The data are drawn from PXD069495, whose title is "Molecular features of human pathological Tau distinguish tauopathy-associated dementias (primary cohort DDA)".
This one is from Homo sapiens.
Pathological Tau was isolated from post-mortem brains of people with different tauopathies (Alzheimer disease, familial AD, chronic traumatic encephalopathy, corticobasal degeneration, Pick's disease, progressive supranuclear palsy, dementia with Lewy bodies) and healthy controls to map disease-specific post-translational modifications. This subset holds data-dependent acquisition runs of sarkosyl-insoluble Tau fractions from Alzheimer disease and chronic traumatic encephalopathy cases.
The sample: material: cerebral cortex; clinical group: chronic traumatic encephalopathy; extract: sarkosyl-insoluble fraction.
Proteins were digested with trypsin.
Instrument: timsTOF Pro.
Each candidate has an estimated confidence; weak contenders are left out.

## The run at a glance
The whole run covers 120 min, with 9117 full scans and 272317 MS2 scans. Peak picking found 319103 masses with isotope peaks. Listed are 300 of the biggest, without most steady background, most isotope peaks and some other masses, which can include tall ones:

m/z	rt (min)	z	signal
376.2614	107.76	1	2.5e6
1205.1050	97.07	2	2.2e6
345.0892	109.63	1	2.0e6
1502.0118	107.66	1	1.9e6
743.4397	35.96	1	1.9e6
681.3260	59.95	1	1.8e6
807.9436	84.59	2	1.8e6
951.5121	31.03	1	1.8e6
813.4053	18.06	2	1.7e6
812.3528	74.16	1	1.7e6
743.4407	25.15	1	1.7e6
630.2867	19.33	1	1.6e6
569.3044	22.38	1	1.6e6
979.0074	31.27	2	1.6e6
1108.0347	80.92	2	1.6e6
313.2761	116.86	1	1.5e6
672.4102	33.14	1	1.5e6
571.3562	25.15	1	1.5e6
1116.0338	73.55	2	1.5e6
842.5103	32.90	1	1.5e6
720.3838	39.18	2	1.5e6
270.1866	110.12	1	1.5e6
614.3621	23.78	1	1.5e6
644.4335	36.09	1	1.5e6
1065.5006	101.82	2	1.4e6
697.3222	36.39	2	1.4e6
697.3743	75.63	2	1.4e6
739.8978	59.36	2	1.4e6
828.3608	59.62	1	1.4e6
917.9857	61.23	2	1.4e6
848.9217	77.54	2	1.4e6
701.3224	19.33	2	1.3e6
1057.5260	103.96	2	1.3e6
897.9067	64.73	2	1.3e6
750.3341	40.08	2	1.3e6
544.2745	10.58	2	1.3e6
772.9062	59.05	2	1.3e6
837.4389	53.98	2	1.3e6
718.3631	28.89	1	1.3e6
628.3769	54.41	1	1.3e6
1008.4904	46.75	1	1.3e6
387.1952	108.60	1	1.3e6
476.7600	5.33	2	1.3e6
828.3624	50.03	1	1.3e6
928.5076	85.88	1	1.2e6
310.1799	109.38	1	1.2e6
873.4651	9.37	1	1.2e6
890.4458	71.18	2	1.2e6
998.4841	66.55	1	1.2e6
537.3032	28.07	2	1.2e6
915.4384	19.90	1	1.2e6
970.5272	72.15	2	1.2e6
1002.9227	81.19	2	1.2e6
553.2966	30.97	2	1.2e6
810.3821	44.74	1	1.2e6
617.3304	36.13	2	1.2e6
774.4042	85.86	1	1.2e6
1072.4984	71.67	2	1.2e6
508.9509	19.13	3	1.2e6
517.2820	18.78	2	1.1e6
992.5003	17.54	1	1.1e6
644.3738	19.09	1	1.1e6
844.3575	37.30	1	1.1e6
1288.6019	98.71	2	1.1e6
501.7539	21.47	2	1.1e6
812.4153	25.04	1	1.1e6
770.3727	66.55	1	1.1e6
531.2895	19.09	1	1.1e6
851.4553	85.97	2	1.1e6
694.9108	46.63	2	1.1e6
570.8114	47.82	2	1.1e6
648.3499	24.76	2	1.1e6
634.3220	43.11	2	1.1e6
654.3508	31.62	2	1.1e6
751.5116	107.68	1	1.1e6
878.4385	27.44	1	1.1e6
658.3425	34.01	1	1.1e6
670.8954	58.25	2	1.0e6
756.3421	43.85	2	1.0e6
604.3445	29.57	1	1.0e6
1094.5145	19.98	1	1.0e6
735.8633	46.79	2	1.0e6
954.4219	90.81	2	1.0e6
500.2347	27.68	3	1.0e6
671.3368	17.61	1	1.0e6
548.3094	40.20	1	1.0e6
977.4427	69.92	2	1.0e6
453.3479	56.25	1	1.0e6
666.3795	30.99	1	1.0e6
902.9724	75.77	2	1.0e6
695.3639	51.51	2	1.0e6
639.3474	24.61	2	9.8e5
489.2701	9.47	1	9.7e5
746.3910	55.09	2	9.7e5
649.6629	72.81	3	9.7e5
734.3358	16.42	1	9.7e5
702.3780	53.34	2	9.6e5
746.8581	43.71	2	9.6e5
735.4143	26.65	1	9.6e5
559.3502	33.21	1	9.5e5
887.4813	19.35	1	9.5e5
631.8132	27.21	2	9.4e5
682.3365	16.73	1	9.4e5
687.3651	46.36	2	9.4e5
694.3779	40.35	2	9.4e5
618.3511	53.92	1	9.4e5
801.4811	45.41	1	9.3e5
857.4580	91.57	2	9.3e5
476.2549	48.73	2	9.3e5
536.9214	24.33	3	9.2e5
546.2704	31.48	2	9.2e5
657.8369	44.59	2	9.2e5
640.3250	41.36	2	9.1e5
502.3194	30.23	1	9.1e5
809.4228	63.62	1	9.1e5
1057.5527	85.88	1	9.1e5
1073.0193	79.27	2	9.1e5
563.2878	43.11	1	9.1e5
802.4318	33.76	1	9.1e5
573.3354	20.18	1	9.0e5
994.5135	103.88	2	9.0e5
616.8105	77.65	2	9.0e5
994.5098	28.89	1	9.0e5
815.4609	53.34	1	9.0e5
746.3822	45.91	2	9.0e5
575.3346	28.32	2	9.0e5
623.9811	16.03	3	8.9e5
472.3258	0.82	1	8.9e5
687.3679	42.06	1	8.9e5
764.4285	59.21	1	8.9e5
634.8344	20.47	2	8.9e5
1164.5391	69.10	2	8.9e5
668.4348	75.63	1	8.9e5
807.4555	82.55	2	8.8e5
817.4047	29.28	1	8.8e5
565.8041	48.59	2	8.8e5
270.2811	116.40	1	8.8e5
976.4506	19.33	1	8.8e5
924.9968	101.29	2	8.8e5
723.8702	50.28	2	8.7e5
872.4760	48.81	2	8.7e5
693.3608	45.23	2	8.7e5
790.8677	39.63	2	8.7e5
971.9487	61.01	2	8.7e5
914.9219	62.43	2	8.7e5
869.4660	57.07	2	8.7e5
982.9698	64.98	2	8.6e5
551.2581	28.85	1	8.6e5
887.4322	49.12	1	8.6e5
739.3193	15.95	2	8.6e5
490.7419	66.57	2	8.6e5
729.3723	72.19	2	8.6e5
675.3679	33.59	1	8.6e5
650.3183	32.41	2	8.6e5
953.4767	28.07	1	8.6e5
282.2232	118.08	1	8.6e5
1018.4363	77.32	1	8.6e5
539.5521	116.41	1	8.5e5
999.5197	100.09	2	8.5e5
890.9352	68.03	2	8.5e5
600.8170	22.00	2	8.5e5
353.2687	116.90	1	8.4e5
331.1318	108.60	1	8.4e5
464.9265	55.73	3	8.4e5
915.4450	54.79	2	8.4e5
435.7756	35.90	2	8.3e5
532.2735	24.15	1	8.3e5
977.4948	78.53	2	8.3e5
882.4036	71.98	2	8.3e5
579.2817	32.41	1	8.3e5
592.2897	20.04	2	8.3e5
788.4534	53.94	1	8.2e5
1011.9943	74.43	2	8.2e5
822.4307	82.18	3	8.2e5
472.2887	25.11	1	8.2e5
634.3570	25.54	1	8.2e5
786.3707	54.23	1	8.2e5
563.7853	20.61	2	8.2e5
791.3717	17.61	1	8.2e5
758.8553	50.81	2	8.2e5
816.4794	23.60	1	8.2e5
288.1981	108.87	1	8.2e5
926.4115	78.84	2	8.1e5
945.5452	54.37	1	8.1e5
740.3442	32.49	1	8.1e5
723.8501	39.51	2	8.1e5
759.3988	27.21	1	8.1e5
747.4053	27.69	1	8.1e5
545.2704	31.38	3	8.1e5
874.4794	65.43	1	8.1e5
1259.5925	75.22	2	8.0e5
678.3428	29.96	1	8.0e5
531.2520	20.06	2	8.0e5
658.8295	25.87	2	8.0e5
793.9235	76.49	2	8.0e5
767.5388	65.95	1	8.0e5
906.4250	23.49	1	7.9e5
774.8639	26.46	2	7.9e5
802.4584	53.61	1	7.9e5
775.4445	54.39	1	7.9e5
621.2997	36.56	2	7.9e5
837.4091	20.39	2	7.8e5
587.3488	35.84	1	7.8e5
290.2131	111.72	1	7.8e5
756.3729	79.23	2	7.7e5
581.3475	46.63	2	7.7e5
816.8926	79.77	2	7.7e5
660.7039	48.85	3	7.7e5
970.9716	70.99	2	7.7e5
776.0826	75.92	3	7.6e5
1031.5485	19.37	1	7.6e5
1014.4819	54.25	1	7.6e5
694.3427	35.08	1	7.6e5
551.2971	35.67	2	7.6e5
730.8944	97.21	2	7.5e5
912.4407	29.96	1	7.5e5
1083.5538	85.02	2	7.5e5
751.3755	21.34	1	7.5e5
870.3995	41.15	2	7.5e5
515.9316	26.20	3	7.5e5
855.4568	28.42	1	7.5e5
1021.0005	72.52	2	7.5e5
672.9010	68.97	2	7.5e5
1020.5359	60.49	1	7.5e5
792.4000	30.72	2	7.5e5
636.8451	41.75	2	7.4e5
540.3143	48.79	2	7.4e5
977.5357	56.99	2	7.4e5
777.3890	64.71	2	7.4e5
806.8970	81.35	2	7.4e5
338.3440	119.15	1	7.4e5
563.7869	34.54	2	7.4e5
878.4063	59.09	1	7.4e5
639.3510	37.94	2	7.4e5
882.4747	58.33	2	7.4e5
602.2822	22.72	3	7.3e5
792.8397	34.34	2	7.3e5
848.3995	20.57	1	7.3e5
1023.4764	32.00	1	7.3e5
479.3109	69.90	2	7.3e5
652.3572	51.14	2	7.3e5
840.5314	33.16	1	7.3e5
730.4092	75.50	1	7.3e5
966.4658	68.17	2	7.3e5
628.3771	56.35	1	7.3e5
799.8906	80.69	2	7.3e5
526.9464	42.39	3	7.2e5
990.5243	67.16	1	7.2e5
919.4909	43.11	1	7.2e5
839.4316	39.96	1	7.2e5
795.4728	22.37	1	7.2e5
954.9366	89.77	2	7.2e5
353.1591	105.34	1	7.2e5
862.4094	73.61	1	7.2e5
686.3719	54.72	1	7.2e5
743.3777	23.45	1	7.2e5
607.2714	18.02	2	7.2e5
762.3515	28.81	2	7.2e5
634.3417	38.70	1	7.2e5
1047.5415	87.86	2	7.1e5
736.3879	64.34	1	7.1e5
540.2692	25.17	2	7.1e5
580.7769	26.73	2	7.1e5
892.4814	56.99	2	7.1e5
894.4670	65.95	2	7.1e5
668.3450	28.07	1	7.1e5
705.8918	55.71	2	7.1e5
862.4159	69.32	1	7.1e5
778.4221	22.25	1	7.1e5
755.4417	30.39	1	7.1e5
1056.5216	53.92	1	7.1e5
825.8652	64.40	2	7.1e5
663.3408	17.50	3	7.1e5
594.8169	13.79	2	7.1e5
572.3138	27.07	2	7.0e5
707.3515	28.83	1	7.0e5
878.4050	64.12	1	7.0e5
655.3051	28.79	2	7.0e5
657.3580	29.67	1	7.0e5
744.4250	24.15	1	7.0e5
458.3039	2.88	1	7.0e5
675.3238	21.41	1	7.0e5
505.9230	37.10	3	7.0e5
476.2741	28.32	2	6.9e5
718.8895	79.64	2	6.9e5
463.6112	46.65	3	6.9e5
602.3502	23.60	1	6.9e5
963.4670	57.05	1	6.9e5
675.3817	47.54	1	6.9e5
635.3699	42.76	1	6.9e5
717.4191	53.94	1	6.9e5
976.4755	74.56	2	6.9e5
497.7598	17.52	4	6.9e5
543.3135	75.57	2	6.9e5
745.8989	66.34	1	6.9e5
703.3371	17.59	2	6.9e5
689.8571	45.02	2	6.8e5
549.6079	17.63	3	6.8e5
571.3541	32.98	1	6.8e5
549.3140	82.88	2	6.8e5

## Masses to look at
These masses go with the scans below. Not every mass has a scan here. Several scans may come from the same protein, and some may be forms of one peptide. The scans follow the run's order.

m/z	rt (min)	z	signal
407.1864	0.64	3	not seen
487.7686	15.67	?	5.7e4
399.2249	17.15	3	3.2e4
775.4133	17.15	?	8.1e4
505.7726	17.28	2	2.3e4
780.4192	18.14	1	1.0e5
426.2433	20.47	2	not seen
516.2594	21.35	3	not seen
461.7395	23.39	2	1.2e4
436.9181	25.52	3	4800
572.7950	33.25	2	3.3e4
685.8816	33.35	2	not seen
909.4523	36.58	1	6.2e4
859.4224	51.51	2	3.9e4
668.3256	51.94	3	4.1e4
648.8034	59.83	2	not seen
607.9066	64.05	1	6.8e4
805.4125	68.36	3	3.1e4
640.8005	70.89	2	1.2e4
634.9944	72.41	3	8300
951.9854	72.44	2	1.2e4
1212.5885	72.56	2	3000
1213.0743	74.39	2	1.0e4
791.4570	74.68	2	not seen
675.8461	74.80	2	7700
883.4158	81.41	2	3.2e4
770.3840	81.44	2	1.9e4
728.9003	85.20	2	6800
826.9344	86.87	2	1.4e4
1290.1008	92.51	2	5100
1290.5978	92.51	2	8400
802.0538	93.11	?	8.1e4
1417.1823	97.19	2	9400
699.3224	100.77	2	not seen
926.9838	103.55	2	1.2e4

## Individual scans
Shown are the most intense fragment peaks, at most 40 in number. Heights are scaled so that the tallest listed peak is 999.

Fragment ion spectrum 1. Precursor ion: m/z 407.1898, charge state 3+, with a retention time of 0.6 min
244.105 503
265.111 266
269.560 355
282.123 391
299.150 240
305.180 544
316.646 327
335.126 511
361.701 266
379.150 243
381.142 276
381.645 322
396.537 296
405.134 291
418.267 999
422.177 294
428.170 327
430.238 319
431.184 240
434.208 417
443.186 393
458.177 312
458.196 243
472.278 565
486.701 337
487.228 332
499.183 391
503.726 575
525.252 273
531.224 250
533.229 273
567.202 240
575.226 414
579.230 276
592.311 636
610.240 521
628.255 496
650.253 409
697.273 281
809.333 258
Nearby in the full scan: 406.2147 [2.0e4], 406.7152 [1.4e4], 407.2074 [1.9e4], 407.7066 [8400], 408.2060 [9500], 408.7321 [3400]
Best candidate: SGHC[+71.0371]TAC[+71.0371]LTGK, 90%
Fragment matches:
b3	282.123
y3	305.180
y4	418.267
b8 2+	458.196
y5	592.311
b6-H2O	610.240
b6	628.255

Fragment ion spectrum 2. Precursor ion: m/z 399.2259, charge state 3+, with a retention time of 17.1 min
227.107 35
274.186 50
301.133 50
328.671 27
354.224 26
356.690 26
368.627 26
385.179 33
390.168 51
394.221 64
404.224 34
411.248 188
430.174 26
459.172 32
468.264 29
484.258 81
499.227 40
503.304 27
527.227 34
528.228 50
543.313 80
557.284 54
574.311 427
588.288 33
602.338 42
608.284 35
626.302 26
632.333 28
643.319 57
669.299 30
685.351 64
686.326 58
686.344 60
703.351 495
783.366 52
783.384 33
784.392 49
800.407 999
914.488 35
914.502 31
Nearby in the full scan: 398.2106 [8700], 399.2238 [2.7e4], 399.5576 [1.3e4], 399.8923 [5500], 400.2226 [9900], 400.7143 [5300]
Best candidate: GKPLPEYHVR, 99%
Fragment matches:
y2	274.186
int PEY	390.168
y3-NH3	394.221
y3	411.248
int EYH	430.174
int PEYH	527.227
y4-NH3	557.284
y4	574.311
y5-H2O	685.351
y5-NH3	686.326
y5	703.351
y6-NH3	783.384
y6	800.407

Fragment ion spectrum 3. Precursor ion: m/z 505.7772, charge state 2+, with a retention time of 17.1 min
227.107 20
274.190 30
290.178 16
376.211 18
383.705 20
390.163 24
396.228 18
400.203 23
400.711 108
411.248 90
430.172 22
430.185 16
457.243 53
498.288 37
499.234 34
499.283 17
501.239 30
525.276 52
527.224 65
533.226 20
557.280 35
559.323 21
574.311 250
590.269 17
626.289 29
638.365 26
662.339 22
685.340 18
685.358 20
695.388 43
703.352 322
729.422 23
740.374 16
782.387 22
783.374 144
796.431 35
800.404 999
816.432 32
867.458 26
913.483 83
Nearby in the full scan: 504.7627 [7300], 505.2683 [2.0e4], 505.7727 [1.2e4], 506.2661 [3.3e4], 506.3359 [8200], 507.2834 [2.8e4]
Relative to scan 2, this peptide measures about 185.12 Da lighter. The peaks in common include that scan's y2, y3, y4, y5 and y6.
Best candidate: PLPEYHVR, 99%
Fragment matches:
y2	274.190
int PEY	390.163
y6 2+	400.711
y3	411.248
int EYH	430.172
y7 2+	457.243
int PEYH	527.224
y4-NH3	557.280
y4	574.311
int PEYHV	626.289
y5-H2O	685.340
y5	703.352
y6-H2O	782.387
y6-NH3	783.374
y6	800.404
y7	913.483

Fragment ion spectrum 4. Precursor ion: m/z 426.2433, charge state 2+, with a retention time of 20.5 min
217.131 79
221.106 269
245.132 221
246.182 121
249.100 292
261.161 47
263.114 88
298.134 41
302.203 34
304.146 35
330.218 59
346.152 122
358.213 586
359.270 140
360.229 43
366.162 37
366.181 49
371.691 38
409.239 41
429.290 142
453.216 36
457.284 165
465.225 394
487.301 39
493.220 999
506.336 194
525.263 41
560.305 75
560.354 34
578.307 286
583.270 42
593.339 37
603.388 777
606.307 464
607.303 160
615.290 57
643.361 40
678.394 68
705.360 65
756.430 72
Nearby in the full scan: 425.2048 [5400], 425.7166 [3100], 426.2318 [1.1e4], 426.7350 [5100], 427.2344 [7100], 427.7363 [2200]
Best candidate: [-18.0106]-EHPFLVK, 55%; else something else, 45%
Fragment matches:
a2	221.106
int PF	245.132
y2	246.182
b2	249.100
int FL	261.161
y5 2+	302.203
b3	346.152
int PFL	358.213
y3	359.270
int FLV	360.229
int PFLV	457.284
a4	465.225
b4	493.220
y4	506.336
a5	578.307
y5	603.388
b5	606.307

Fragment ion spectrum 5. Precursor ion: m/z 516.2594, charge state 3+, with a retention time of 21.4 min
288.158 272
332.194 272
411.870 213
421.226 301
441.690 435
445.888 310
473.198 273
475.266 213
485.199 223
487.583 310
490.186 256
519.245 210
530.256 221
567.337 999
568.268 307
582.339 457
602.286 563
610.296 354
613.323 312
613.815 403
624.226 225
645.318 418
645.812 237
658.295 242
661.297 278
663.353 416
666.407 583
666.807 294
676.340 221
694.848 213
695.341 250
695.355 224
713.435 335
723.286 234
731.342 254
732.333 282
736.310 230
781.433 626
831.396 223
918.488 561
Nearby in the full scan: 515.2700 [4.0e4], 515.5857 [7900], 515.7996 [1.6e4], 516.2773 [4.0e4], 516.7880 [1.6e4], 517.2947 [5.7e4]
Best candidate: SAVSHM[+15.9949]HDVGVVHR, 85%; else something else, 15%
Fragment matches:
y5	567.337
y11 2+	645.318
y6	666.407
y12 2+	694.848
y12 2+ M+1	695.355
y7	781.433
y8	918.488

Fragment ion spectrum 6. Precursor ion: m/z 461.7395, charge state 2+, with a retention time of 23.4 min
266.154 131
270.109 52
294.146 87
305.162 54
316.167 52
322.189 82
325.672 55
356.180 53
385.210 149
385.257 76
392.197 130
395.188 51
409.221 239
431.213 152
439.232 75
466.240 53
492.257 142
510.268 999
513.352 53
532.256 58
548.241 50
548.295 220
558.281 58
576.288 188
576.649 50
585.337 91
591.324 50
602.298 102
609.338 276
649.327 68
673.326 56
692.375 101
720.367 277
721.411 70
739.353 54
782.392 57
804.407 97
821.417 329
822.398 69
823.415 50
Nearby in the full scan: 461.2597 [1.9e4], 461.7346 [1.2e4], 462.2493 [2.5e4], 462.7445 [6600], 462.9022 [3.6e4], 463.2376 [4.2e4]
Best candidate: TET[-18.0106]VTSFR, 70%; else TETVT[-18.0106]SFR, 5%; else TE[-18.0106]TVTSFR, 5%; else T[-18.0106]ETVTSFR, 5%
Fragment matches for the leading candidate:
y2-NH3	305.162
y2	322.189
y3-NH3	392.197
y3	409.221
y4-H2O	492.257
y4	510.268
y5-H2O	591.324
y5	609.338
y6	692.375
y7	821.417

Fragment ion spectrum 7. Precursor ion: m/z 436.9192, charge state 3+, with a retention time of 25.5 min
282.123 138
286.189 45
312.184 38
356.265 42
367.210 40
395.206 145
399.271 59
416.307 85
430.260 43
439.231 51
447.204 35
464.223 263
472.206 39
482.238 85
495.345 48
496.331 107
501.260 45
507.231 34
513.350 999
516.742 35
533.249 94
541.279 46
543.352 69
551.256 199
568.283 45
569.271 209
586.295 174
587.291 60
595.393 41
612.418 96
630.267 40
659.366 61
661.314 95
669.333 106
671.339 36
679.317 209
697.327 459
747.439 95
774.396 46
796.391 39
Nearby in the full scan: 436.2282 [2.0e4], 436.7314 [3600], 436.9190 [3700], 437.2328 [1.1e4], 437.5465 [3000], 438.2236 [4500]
Best candidate: QGNLS[-18.0106]SQVPLKR, 25%; else QGNLSS[-18.0106]QVPLKR, 15%; else something else, 60%
Fragment matches for the leading candidate:
b3-H2O	282.123
y2-NH3	286.189
b4-H2O	395.206
y3-NH3	399.271
b5-H2O	464.223
b5	482.238
y4-NH3	496.331
y4	513.350
b6-H2O	551.256
b6	569.271
y5-NH3	595.393
y5	612.418
a7	669.333
b7-H2O	679.317
b7	697.327
b8	796.391

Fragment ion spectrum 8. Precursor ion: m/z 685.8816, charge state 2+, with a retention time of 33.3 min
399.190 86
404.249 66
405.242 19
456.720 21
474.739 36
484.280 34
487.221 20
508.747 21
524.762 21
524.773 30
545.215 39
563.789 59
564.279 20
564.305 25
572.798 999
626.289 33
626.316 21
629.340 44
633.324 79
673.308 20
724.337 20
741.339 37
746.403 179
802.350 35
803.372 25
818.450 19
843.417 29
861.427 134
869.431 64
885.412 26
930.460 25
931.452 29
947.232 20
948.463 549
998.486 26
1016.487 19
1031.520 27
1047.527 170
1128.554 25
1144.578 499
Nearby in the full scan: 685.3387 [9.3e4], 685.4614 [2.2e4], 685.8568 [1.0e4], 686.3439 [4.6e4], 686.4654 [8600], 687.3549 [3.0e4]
Best candidate: LIPVSDINDKEK, 99%
Fragment matches:
y3	404.249
y8 2+	474.739
y10-H2O 2+	563.789
y10-NH3 2+	564.279
y10 2+	572.798
int PVSDIN	626.316
y11 2+	629.340
y5	633.324
y6	746.403
y7-H2O	843.417
y7	861.427
y8-H2O	930.460
y8-NH3	931.452
y8	948.463
y9	1047.527
y10	1144.578

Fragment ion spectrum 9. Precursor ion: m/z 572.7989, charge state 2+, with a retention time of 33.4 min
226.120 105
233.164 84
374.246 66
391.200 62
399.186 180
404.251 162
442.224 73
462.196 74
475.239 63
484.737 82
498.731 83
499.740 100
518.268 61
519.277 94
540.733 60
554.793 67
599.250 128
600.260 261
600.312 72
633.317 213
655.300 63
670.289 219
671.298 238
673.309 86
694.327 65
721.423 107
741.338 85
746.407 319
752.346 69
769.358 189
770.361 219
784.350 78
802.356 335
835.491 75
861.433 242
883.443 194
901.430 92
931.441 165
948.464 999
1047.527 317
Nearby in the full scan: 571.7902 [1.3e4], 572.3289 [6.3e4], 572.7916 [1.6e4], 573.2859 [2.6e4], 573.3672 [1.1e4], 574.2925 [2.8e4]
Against scan 8, this peptide measures about 226.17 Da lighter. The peaks in common include that scan's y3, y5, y6, y7, y8 and y9.
Best candidate: PVSDINDKEK, 99%
Fragment matches:
b4	399.186
y3	404.251
b9 2+	499.740
y4	519.277
y5	633.317
b7	741.338
y6	746.407
y7	861.433
y8-NH3	931.441
y8	948.464
y9	1047.527

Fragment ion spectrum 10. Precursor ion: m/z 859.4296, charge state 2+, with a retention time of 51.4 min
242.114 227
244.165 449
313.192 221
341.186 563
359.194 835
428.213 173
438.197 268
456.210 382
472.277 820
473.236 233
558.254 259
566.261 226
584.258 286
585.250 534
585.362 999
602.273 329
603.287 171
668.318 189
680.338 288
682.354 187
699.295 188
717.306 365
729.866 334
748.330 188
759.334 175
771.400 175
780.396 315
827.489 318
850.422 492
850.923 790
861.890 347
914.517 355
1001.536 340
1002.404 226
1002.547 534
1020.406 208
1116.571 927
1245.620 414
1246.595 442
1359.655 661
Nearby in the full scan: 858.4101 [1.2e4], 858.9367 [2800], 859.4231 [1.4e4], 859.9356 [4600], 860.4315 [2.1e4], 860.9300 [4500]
Best candidate: TGTVNEDSSEIILDPK, 99%
Fragment matches:
b3-H2O	242.114
y2	244.165
b4-H2O	341.186
b4	359.194
b5-NH3	456.210
y4	472.277
b5	473.236
b6-H2O	584.258
b6-NH3	585.250
y5	585.362
b6	602.273
y12 2+	680.338
b7-H2O	699.295
b7	717.306
y13 2+	729.866
y14-H2O 2+	771.400
y14 2+	780.396
y7	827.489
precursor-H2O 2+	850.422
precursor-NH3 2+	850.923
y8	914.517
y9	1001.536
b10-H2O	1002.404
b10	1020.406
y10	1116.571
y11	1245.620
b12	1246.595
b13	1359.655

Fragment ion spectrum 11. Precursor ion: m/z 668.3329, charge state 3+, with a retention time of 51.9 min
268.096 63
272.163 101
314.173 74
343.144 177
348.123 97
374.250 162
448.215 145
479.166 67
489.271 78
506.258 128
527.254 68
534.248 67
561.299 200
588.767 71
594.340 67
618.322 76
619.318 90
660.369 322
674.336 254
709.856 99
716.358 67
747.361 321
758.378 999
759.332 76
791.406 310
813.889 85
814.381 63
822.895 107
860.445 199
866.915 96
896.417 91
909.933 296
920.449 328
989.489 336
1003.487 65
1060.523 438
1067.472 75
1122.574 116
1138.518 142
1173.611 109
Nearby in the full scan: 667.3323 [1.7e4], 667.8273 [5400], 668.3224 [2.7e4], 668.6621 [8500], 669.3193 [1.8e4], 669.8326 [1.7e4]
Best candidate: ALSSEPAC[+71.0371]LAEIEEDKAR, 99%
Fragment matches:
b3	272.163
int LAE	314.173
int PAC[+71.0371]	343.144
y3	374.250
y4	489.271
y5	618.322
y11 2+	674.336
y12 2+	709.856
y6	747.361
y13 2+	758.378
y14-H2O 2+	813.889
y14-NH3 2+	814.381
y14 2+	822.895
y7	860.445
y16 2+	909.933
y8	989.489
y9	1060.523
y10	1173.611

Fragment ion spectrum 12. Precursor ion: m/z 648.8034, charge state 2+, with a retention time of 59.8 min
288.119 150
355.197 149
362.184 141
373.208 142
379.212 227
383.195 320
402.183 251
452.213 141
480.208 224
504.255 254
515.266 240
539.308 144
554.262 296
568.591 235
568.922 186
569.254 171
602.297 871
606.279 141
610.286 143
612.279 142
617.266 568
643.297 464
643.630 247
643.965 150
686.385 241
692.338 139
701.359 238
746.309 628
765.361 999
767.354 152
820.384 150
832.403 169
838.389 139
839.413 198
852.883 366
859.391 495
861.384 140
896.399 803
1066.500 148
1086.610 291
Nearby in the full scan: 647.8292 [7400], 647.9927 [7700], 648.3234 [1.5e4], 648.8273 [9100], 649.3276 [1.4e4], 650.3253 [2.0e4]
Best candidate: ETGLMYSIM[+15.9949]VH, 95%
Fragment matches:
b3	288.119
b4-H2O	383.195
y3	402.183
y4	515.266
y5	602.297
y6-CH4SO	701.359
y6	765.361
y7-CH4SO	832.403
y7	896.399
y9	1066.500

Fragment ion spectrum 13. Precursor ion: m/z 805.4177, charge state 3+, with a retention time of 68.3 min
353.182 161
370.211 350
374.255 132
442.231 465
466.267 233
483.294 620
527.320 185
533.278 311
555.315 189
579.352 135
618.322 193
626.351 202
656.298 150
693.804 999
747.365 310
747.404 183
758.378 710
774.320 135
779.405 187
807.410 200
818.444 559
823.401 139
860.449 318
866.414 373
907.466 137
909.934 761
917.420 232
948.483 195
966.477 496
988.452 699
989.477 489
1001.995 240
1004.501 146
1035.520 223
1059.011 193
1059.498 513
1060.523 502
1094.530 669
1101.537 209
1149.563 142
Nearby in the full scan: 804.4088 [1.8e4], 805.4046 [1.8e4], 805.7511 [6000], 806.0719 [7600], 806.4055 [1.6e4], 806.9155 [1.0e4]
Relative to scan 11, the neutral mass is about 411.25 Da heavier. Recurring here: that scan's y3, y5, y6, y7, y9, y13 2+ and y16 2+.
Best candidate: IIANALSSEPAC[+71.0371]LAEIEEDKAR, 99%
Fragment matches:
int IANA	370.211
y3	374.255
b5-NH3	466.267
b5	483.294
b6-NH3	579.352
y5	618.322
y6	747.365
y13 2+	758.378
y7	860.449
y15 2+	866.414
y16 2+	909.934
y17 2+	966.477
y18 2+	1001.995
y19 2+	1059.011
y9	1060.523
y20 2+	1094.530

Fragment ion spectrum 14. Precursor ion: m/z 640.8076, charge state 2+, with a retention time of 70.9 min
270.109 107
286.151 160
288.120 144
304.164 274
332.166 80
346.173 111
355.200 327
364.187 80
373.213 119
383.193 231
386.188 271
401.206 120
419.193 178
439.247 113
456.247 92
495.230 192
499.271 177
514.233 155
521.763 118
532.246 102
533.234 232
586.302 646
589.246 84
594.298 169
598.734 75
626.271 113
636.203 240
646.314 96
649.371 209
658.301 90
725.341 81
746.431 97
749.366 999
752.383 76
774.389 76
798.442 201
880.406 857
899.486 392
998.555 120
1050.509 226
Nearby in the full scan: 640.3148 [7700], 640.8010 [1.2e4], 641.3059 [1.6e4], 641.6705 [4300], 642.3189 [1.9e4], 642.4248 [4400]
Against scan 12, the neutral mass is about 15.99 Da lighter. Shared peaks include scan 12's b3. Moved by the same mass: that scan's y3 to 386.188, y4 to 499.271, y5 to 586.302, y6 to 749.366, y7 to 880.406.
Best candidate: ETGLMYSIMVH, 99%
Fragment matches:
b3-H2O	270.109
b3	288.120
int SIM	332.166
int YSI	364.187
b4-H2O	383.193
y3	386.188
b4	401.206
int LMYS	495.230
y4	499.271
b5-H2O	514.233
b5	532.246
y5	586.302
y6	749.366
y7	880.406
y9	1050.509

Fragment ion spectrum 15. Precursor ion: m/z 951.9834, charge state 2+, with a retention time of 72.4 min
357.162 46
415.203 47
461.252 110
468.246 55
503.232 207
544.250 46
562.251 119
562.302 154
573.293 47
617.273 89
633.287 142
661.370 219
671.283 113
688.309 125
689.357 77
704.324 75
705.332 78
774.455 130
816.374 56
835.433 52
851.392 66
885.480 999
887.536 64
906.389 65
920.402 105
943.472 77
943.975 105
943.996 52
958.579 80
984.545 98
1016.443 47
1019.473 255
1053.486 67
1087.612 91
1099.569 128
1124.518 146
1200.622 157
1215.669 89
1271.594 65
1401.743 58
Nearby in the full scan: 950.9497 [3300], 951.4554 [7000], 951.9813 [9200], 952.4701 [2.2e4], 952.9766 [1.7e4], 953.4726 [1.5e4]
Best candidate: C[+71.0371]SLQNAQEALIVTWQK, 90%
Fragment matches:
b3-H2O	357.162
y3	461.252
b4	503.232
y4	562.302
b5	617.273
y5	661.370
b6-NH3	671.283
b6	688.309
y6	774.455
b7	816.374
y7	887.536
precursor-NH3 2+	943.472
precursor-NH3 2+ M+1	943.975
y8	958.579
b9	1016.443
y9	1087.612
y10	1215.669
Apparently also in the isolation window: GLLSDSMTDVPVDTGVAAR/2 at m/z 952.48, with b6 573.293, y7 689.357, y9 885.480, b9 920.402, y10 984.545, b10 1019.473, y12 1200.622

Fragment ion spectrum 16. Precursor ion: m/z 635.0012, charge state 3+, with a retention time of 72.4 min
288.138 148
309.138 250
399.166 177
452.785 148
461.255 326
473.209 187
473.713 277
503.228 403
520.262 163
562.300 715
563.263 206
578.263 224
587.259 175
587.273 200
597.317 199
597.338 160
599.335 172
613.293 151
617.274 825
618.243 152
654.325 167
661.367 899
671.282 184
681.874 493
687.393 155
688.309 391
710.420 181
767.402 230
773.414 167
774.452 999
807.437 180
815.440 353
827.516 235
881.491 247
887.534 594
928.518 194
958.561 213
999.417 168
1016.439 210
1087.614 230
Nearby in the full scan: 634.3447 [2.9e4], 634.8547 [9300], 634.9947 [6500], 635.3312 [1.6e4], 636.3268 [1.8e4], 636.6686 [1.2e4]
Same neutral mass as scan 15, in a different charge state and at about the same time. Recurring here: scan 15's b6, b9, y3, y4, y5, y6, y7 and y9.
Best candidate: C[+71.0371]SLQNAQEALIVTWQK, 99%
Fragment matches:
y3	461.255
b4	503.228
y4	562.300
y10-H2O 2+	599.335
b5	617.274
y5	661.367
b6-NH3	671.282
b6	688.309
y6	774.452
y7	887.534
b9-NH3	999.417
b9	1016.439
y9	1087.614

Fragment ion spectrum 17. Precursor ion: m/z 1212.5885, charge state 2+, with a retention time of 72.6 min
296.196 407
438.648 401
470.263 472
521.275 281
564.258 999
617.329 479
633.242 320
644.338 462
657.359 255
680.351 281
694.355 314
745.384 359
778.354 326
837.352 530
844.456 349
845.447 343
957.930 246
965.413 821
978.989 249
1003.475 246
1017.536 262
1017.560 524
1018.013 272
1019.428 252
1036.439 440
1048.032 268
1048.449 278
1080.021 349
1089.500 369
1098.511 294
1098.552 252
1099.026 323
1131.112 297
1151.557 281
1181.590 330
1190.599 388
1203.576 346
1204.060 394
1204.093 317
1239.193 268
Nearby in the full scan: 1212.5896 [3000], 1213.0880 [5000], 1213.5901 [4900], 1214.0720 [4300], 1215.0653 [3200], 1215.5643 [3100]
Best candidate: VEQLFQVM[+15.9949]NGILAQDSAC[+71.0371]SQR, 90%
Fragment matches:
b4	470.263
y4	564.258
b5	617.329
b6	745.384
y7	837.352
b7	844.456
y8	965.413
y9-NH3	1019.428
y9	1036.439
y19 2+	1098.511
b10-CH4SO	1098.552
precursor-H2O 2+	1203.576
precursor-NH3 2+	1204.060

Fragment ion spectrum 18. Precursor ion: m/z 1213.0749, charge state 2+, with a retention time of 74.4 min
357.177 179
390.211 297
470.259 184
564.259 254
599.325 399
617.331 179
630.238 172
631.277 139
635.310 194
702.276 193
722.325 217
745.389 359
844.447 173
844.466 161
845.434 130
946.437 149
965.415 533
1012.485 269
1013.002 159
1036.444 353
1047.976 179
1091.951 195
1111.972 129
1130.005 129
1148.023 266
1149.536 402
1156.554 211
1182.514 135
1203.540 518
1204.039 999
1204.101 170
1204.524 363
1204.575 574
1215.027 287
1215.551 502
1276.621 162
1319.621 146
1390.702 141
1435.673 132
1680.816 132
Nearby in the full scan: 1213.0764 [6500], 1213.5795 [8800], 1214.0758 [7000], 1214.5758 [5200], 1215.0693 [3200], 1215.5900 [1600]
Relative to scan 17, the neutral mass is about 0.97 Da heavier. Recurring here: scan 17's b4, b5, b6, b7, y4, y8 and y9.
Best candidate: VEQLFQVM[+15.9949]N[+0.9840]GILAQDSAC[+71.0371]SQR, 95%
Fragment matches:
b3	357.177
y3	390.211
b4	470.259
y4	564.259
b5-H2O	599.325
b5	617.331
y6	722.325
b6	745.389
b7	844.447
y8	965.415
y9	1036.444
y10	1149.536
precursor-NH3 2+	1204.575
b11	1276.621
y12	1319.621

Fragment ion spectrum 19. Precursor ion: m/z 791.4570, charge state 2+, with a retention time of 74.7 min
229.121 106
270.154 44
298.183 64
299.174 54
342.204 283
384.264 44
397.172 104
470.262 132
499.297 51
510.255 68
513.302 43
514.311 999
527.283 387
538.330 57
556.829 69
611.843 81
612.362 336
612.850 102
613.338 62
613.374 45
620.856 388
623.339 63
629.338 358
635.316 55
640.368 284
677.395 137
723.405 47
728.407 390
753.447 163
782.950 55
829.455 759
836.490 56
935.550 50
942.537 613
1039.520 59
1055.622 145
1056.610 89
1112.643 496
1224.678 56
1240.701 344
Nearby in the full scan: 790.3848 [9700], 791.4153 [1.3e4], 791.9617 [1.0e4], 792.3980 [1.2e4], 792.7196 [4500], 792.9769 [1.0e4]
Best candidate: DLIQGLLTVDPNKR, 99%
Fragment matches:
b2	229.121
int IQG	299.174
b3	342.204
b4	470.262
b5-NH3	510.255
y4	514.311
b5	527.283
y10 2+	556.829
y11 2+	620.856
b6-NH3	623.339
y5	629.338
b6	640.368
y12 2+	677.395
y6	728.407
b7	753.447
y7	829.455
b8-H2O	836.490
b9-H2O	935.550
y8	942.537
y9	1055.622
y10	1112.643
y11	1240.701

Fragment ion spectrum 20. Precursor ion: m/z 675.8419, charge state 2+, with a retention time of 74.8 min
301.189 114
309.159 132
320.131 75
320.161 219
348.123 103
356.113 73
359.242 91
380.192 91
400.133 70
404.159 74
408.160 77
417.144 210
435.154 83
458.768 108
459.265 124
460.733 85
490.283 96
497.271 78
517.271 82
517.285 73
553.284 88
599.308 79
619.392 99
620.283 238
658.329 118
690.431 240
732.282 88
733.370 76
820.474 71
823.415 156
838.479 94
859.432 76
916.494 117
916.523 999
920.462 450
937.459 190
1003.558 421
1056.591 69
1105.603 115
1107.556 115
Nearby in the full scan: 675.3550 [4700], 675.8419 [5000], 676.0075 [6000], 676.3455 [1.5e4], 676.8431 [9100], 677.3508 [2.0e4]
Best candidate: [+27.9949]-MSTSPEAFLALR, 25%; else MS[+27.9949]TSPEAFLALR, 10%; else something else, 65%
Fragment matches for the leading candidate:
a3	320.131
b3	348.123
y3	359.242
b4-H2O	417.144
b4	435.154
y8 2+	458.768
y8 2+ M+1	459.265
y5	619.392
y6	690.431
b7	732.282
y8	916.523
y9	1003.558

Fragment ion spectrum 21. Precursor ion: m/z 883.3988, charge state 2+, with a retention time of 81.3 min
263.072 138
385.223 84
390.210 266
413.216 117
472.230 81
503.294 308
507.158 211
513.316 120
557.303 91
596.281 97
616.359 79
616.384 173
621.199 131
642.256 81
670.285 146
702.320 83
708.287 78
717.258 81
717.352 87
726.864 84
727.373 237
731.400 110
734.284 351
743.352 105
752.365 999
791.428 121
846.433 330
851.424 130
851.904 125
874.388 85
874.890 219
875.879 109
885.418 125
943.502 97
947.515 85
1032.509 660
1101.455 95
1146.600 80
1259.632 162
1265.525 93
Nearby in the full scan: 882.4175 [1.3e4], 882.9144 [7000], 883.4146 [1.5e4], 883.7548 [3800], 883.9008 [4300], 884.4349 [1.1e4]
Best candidate: M[+15.9949]DPM[+15.9949]NIWDDIITNR, 99%
Fragment matches:
b2	263.072
y3	390.210
y4	503.294
b4	507.158
y5	616.384
b5	621.199
b6-CH4SO	670.285
b6-NH3	717.258
y6	731.400
b6	734.284
y12-H2O 2+	743.352
y12 2+	752.365
y7	846.433
precursor-H2O 2+	874.388
precursor-NH3 2+	874.890
y8	1032.509
y10	1259.632

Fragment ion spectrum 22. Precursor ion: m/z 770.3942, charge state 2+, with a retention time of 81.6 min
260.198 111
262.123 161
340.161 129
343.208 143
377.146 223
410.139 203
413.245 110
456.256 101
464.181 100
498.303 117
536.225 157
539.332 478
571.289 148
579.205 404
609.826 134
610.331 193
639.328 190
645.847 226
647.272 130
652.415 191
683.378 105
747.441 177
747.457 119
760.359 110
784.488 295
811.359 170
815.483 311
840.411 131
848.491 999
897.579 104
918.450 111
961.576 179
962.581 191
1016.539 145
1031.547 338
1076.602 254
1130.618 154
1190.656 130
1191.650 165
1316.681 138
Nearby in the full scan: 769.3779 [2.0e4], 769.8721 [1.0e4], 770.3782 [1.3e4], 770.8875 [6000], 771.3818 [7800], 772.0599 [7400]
Best candidate: SDFNDITNM[+15.9949]LLLK, 99%
Fragment matches:
y2	260.198
int DFN	377.146
b4	464.181
b5	579.205
y6	747.441
y7-CH4SO	784.488
y7	848.491
y8-CH4SO	897.579
y8	961.576
y8 M+1	962.581
y9	1076.602
y10	1190.656
y10 M+1	1191.650

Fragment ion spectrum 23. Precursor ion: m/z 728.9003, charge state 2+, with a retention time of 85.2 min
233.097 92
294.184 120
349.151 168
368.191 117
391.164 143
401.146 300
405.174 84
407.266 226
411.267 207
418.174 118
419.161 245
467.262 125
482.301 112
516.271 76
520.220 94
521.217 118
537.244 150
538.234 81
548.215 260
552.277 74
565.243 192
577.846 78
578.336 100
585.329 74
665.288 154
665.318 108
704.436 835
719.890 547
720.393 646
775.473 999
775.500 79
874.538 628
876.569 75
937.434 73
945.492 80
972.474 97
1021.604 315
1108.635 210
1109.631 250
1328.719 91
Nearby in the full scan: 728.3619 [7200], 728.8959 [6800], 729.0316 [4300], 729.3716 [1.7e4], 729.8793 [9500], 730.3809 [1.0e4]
Best candidate: QGYSFVAPSILFK, 99%
Fragment matches:
y2	294.184
b3	349.151
y3	407.266
b4-H2O	418.174
b4-NH3	419.161
b5-H2O	565.243
b6-NH3	665.288
y6	704.436
precursor-H2O 2+	719.890
precursor-NH3 2+	720.393
y7	775.473
y8	874.538
b9	937.434
y9	1021.604
y10	1108.635
y10 M+1	1109.631
y12	1328.719

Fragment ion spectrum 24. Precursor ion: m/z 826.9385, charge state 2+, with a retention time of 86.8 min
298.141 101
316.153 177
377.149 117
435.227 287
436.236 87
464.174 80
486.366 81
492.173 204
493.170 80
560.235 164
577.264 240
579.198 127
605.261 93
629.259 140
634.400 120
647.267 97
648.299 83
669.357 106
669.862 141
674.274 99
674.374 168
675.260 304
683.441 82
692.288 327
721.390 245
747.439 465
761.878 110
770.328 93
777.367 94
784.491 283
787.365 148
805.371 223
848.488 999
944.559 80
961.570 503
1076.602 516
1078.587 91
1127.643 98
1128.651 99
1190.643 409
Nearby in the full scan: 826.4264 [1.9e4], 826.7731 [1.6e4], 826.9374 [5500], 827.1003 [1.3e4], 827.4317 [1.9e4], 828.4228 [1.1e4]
Against scan 22, the neutral mass is about 113.09 Da heavier. Shared peaks include scan 22's y6, y7, y8, y9 and y10. Shifted by that mass: scan 22's b4 to 577.264 (b5 here), b5 to 692.288 (b6 here).
Best candidate: LSDFNDITNM[+15.9949]LLLK, 99%
Fragment matches:
b3-H2O	298.141
b3	316.153
int SDFN	464.174
y4	486.366
int DFND	492.173
b5-NH3	560.235
b5	577.264
y11 2+	669.357
y11 2+ M+1	669.862
b6-H2O	674.274
b6-NH3	675.260
y6-CH4SO	683.441
b6	692.288
y6	747.439
y13-NH3 2+	761.878
y7-CH4SO	784.491
b7-H2O	787.365
b7	805.371
y7	848.488
y8-NH3	944.559
y8	961.570
y9	1076.602
y10	1190.643

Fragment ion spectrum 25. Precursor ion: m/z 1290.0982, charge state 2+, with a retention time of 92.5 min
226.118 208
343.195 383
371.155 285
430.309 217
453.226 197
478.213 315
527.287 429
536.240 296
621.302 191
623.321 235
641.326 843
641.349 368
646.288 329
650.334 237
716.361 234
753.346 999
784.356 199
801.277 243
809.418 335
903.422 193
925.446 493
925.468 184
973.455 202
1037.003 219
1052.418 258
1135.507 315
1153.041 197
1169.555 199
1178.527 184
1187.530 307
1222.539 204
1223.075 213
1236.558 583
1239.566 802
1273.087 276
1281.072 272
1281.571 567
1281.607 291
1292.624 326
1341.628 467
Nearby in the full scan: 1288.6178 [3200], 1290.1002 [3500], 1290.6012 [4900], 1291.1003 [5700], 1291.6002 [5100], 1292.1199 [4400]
Best candidate: TLQPSNPADSNNPETLFQFSDSVA, 90%
Fragment matches:
int QP	226.118
b3	343.195
int PADS	371.155
y5	478.213
b5	527.287
b6-H2O	623.321
b6	641.326
int PETLFQ	716.361
y7	753.346
b8	809.418
b12-NH3	1222.539
b12	1239.566
precursor-NH3 2+	1281.571

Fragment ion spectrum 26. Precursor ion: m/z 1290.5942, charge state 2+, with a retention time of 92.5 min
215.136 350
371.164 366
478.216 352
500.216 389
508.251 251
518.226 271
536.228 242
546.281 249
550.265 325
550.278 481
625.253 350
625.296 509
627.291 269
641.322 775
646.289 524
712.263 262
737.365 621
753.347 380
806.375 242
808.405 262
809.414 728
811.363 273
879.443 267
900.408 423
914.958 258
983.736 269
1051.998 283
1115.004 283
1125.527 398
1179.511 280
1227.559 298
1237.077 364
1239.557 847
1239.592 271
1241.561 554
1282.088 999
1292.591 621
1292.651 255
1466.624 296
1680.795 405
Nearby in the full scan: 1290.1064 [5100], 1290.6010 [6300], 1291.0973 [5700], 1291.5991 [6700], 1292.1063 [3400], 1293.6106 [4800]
Best candidate: TLQPSNPADSNNPETLFQFSDSVA picked at isotope +1, 40%; else TLQPSNPADSNN[+0.9840]PETLFQFSDSVA, 10%; else TLQPSNPADSN[+0.9840]NPETLFQFSDSVA, 5%; else something else, 45%
Fragment matches for the leading candidate:
b2	215.136
y5	478.216
b6	641.322
y7	753.347
b8	809.414
y8	900.408
b11	1125.527
b12	1239.557

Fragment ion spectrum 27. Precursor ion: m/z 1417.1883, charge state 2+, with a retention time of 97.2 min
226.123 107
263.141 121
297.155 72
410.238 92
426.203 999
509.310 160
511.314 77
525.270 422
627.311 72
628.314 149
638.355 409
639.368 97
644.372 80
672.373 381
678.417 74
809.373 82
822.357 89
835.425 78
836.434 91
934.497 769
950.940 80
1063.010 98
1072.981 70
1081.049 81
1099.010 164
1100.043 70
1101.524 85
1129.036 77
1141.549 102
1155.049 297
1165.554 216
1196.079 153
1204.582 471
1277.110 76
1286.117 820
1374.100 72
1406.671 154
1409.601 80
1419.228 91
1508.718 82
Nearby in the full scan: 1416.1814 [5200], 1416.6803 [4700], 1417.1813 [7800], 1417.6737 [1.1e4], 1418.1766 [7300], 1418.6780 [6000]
Best candidate: DQAVAVQHSVEEITDNYPQAIVYPF, 90%
Fragment matches:
y2	263.141
int PQA	297.155
int PQAI	410.238
y3	426.203
int PQAIV	509.310
y4	525.270
y5	638.355
int PQAIVY	672.373
y8	934.497
b19 2+	1063.010
b21 2+	1155.049
b22-NH3 2+	1196.079
b22 2+	1204.582
b23-H2O 2+	1277.110
b23 2+	1286.117
b13	1406.671

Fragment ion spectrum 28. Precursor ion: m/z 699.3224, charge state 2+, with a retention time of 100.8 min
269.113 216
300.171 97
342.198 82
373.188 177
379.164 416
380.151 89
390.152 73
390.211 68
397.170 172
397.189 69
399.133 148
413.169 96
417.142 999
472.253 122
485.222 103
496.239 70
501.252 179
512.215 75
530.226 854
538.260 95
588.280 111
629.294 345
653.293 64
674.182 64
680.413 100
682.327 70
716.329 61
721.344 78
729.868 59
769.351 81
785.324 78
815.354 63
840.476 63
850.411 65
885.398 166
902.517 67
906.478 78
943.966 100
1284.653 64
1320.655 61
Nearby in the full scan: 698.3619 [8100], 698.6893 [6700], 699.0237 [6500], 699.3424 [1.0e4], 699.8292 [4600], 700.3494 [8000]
Best candidate: DDWLVSWVQSY, 99%
Fragment matches:
y2	269.113
int WL	300.171
int VSW	373.188
y3-H2O	379.164
y3-NH3	380.151
y3	397.170
b3-H2O	399.133
b3	417.142
int VSWV	472.253
y4	496.239
b4-H2O	512.215
b4	530.226
b5	629.294
y5	682.327
b6	716.329
y6	769.351
y7-H2O	850.411

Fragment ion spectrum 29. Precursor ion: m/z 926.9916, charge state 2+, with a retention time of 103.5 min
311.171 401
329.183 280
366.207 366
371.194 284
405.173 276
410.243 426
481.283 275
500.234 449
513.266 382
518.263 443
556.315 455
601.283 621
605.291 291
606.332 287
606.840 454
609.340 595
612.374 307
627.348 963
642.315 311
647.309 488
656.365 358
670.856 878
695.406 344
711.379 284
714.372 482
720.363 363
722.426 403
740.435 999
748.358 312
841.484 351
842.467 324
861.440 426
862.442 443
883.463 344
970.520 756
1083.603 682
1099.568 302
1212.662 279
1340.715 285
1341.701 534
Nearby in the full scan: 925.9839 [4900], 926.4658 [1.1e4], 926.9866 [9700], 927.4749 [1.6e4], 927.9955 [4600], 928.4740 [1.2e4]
Best candidate: LQSVQALTEIQEFISF, 99%
Fragment matches:
b3-H2O	311.171
b3	329.183
y3	366.207
int EIQ	371.194
b4-H2O	410.243
int EIQE	500.234
y4	513.266
int IQEF	518.263
b5	556.315
b6-H2O	609.340
b6	627.348
y5	642.315
b7-H2O	722.426
b7	740.435
b8	841.484
y7	883.463
b9	970.520
b10	1083.603
b12	1340.715

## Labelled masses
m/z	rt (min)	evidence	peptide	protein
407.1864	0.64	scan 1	SGHC[+71.0371]TAC[+71.0371]LTGK	PPAT
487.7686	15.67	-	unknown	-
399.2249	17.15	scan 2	GKPLPEYHVR	PRKDC
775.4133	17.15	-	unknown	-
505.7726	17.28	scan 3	PLPEYHVR	PRKDC
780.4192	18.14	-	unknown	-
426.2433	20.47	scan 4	[-18.0106]-EHPFLVK (uncertain)	PRKDC, if the peptide is right
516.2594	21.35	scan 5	SAVSHM[+15.9949]HDVGVVHR	RPS6KA5
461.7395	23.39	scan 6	TET[-18.0106]VTSFR (site uncertain)	PRKDC
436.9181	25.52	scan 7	QGNLS[-18.0106]SQVPLKR (only a guess)	PRKDC, if the peptide is right
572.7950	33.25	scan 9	PVSDINDKEK	PPAT
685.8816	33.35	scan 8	LIPVSDINDKEK	PPAT
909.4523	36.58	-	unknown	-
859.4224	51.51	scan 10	TGTVNEDSSEIILDPK	HCN1
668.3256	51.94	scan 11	ALSSEPAC[+71.0371]LAEIEEDKAR	PRKDC
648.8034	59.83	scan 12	ETGLMYSIM[+15.9949]VH	PRKDC
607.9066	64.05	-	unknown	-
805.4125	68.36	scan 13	IIANALSSEPAC[+71.0371]LAEIEEDKAR	PRKDC
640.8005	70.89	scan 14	ETGLMYSIMVH	PRKDC
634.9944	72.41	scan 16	C[+71.0371]SLQNAQEALIVTWQK	CD200
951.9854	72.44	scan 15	C[+71.0371]SLQNAQEALIVTWQK	CD200
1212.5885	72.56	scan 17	VEQLFQVM[+15.9949]NGILAQDSAC[+71.0371]SQR	PRKDC
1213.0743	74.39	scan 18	VEQLFQVM[+15.9949]N[+0.9840]GILAQDSAC[+71.0371]SQR	PRKDC
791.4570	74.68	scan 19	DLIQGLLTVDPNKR	RPS6KA5
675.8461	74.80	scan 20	[+27.9949]-MSTSPEAFLALR (only a guess)	PRKDC, if the peptide is right
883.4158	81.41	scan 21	M[+15.9949]DPM[+15.9949]NIWDDIITNR	PRKDC
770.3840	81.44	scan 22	SDFNDITNM[+15.9949]LLLK	PRKDC
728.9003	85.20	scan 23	QGYSFVAPSILFK	RPS6KA5
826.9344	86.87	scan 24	LSDFNDITNM[+15.9949]LLLK	PRKDC
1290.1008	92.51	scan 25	TLQPSNPADSNNPETLFQFSDSVA	RPS6KA5
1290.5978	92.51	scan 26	TLQPSNPADSNNPETLFQFSDSVA picked at isotope +1 (only a guess)	RPS6KA5, if the peptide is right
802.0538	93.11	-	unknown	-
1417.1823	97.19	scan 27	DQAVAVQHSVEEITDNYPQAIVYPF	PRKDC
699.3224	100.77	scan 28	DDWLVSWVQSY	PRKDC
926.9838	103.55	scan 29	LQSVQALTEIQEFISF	PRKDC

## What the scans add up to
- Scans 1, 8 and 9: 3 peptides of Amidophosphoribosyltransferase (PPAT, Q06203). These scans cover residues 211-222 and 500-510 of its 517 residues.
- Scans 2, 3, 6, 11, 12, 13, 14, 17, 18, 21, 22, 24, 27, 28 and 29: 13 peptides of DNA-dependent protein kinase catalytic subunit (PRKDC, P78527). These scans cover residues 3129-3144, 3173-3186, 3270-3280, 3336-3357, 3509-3533, 3656-3669, 3709-3718, 3764-3784, 3865-3872 and 3976-3986 of its 4128 residues. Scans 4, 7 and 20 may belong here too.
- Scans 5, 19, 23 and 25: 4 peptides of Ribosomal protein S6 kinase alpha-5 (RPS6KA5, O75582). These scans cover residues 373-385, 530-543, 662-675 and 779-802 of its 802 residues. Scan 26 may belong here too.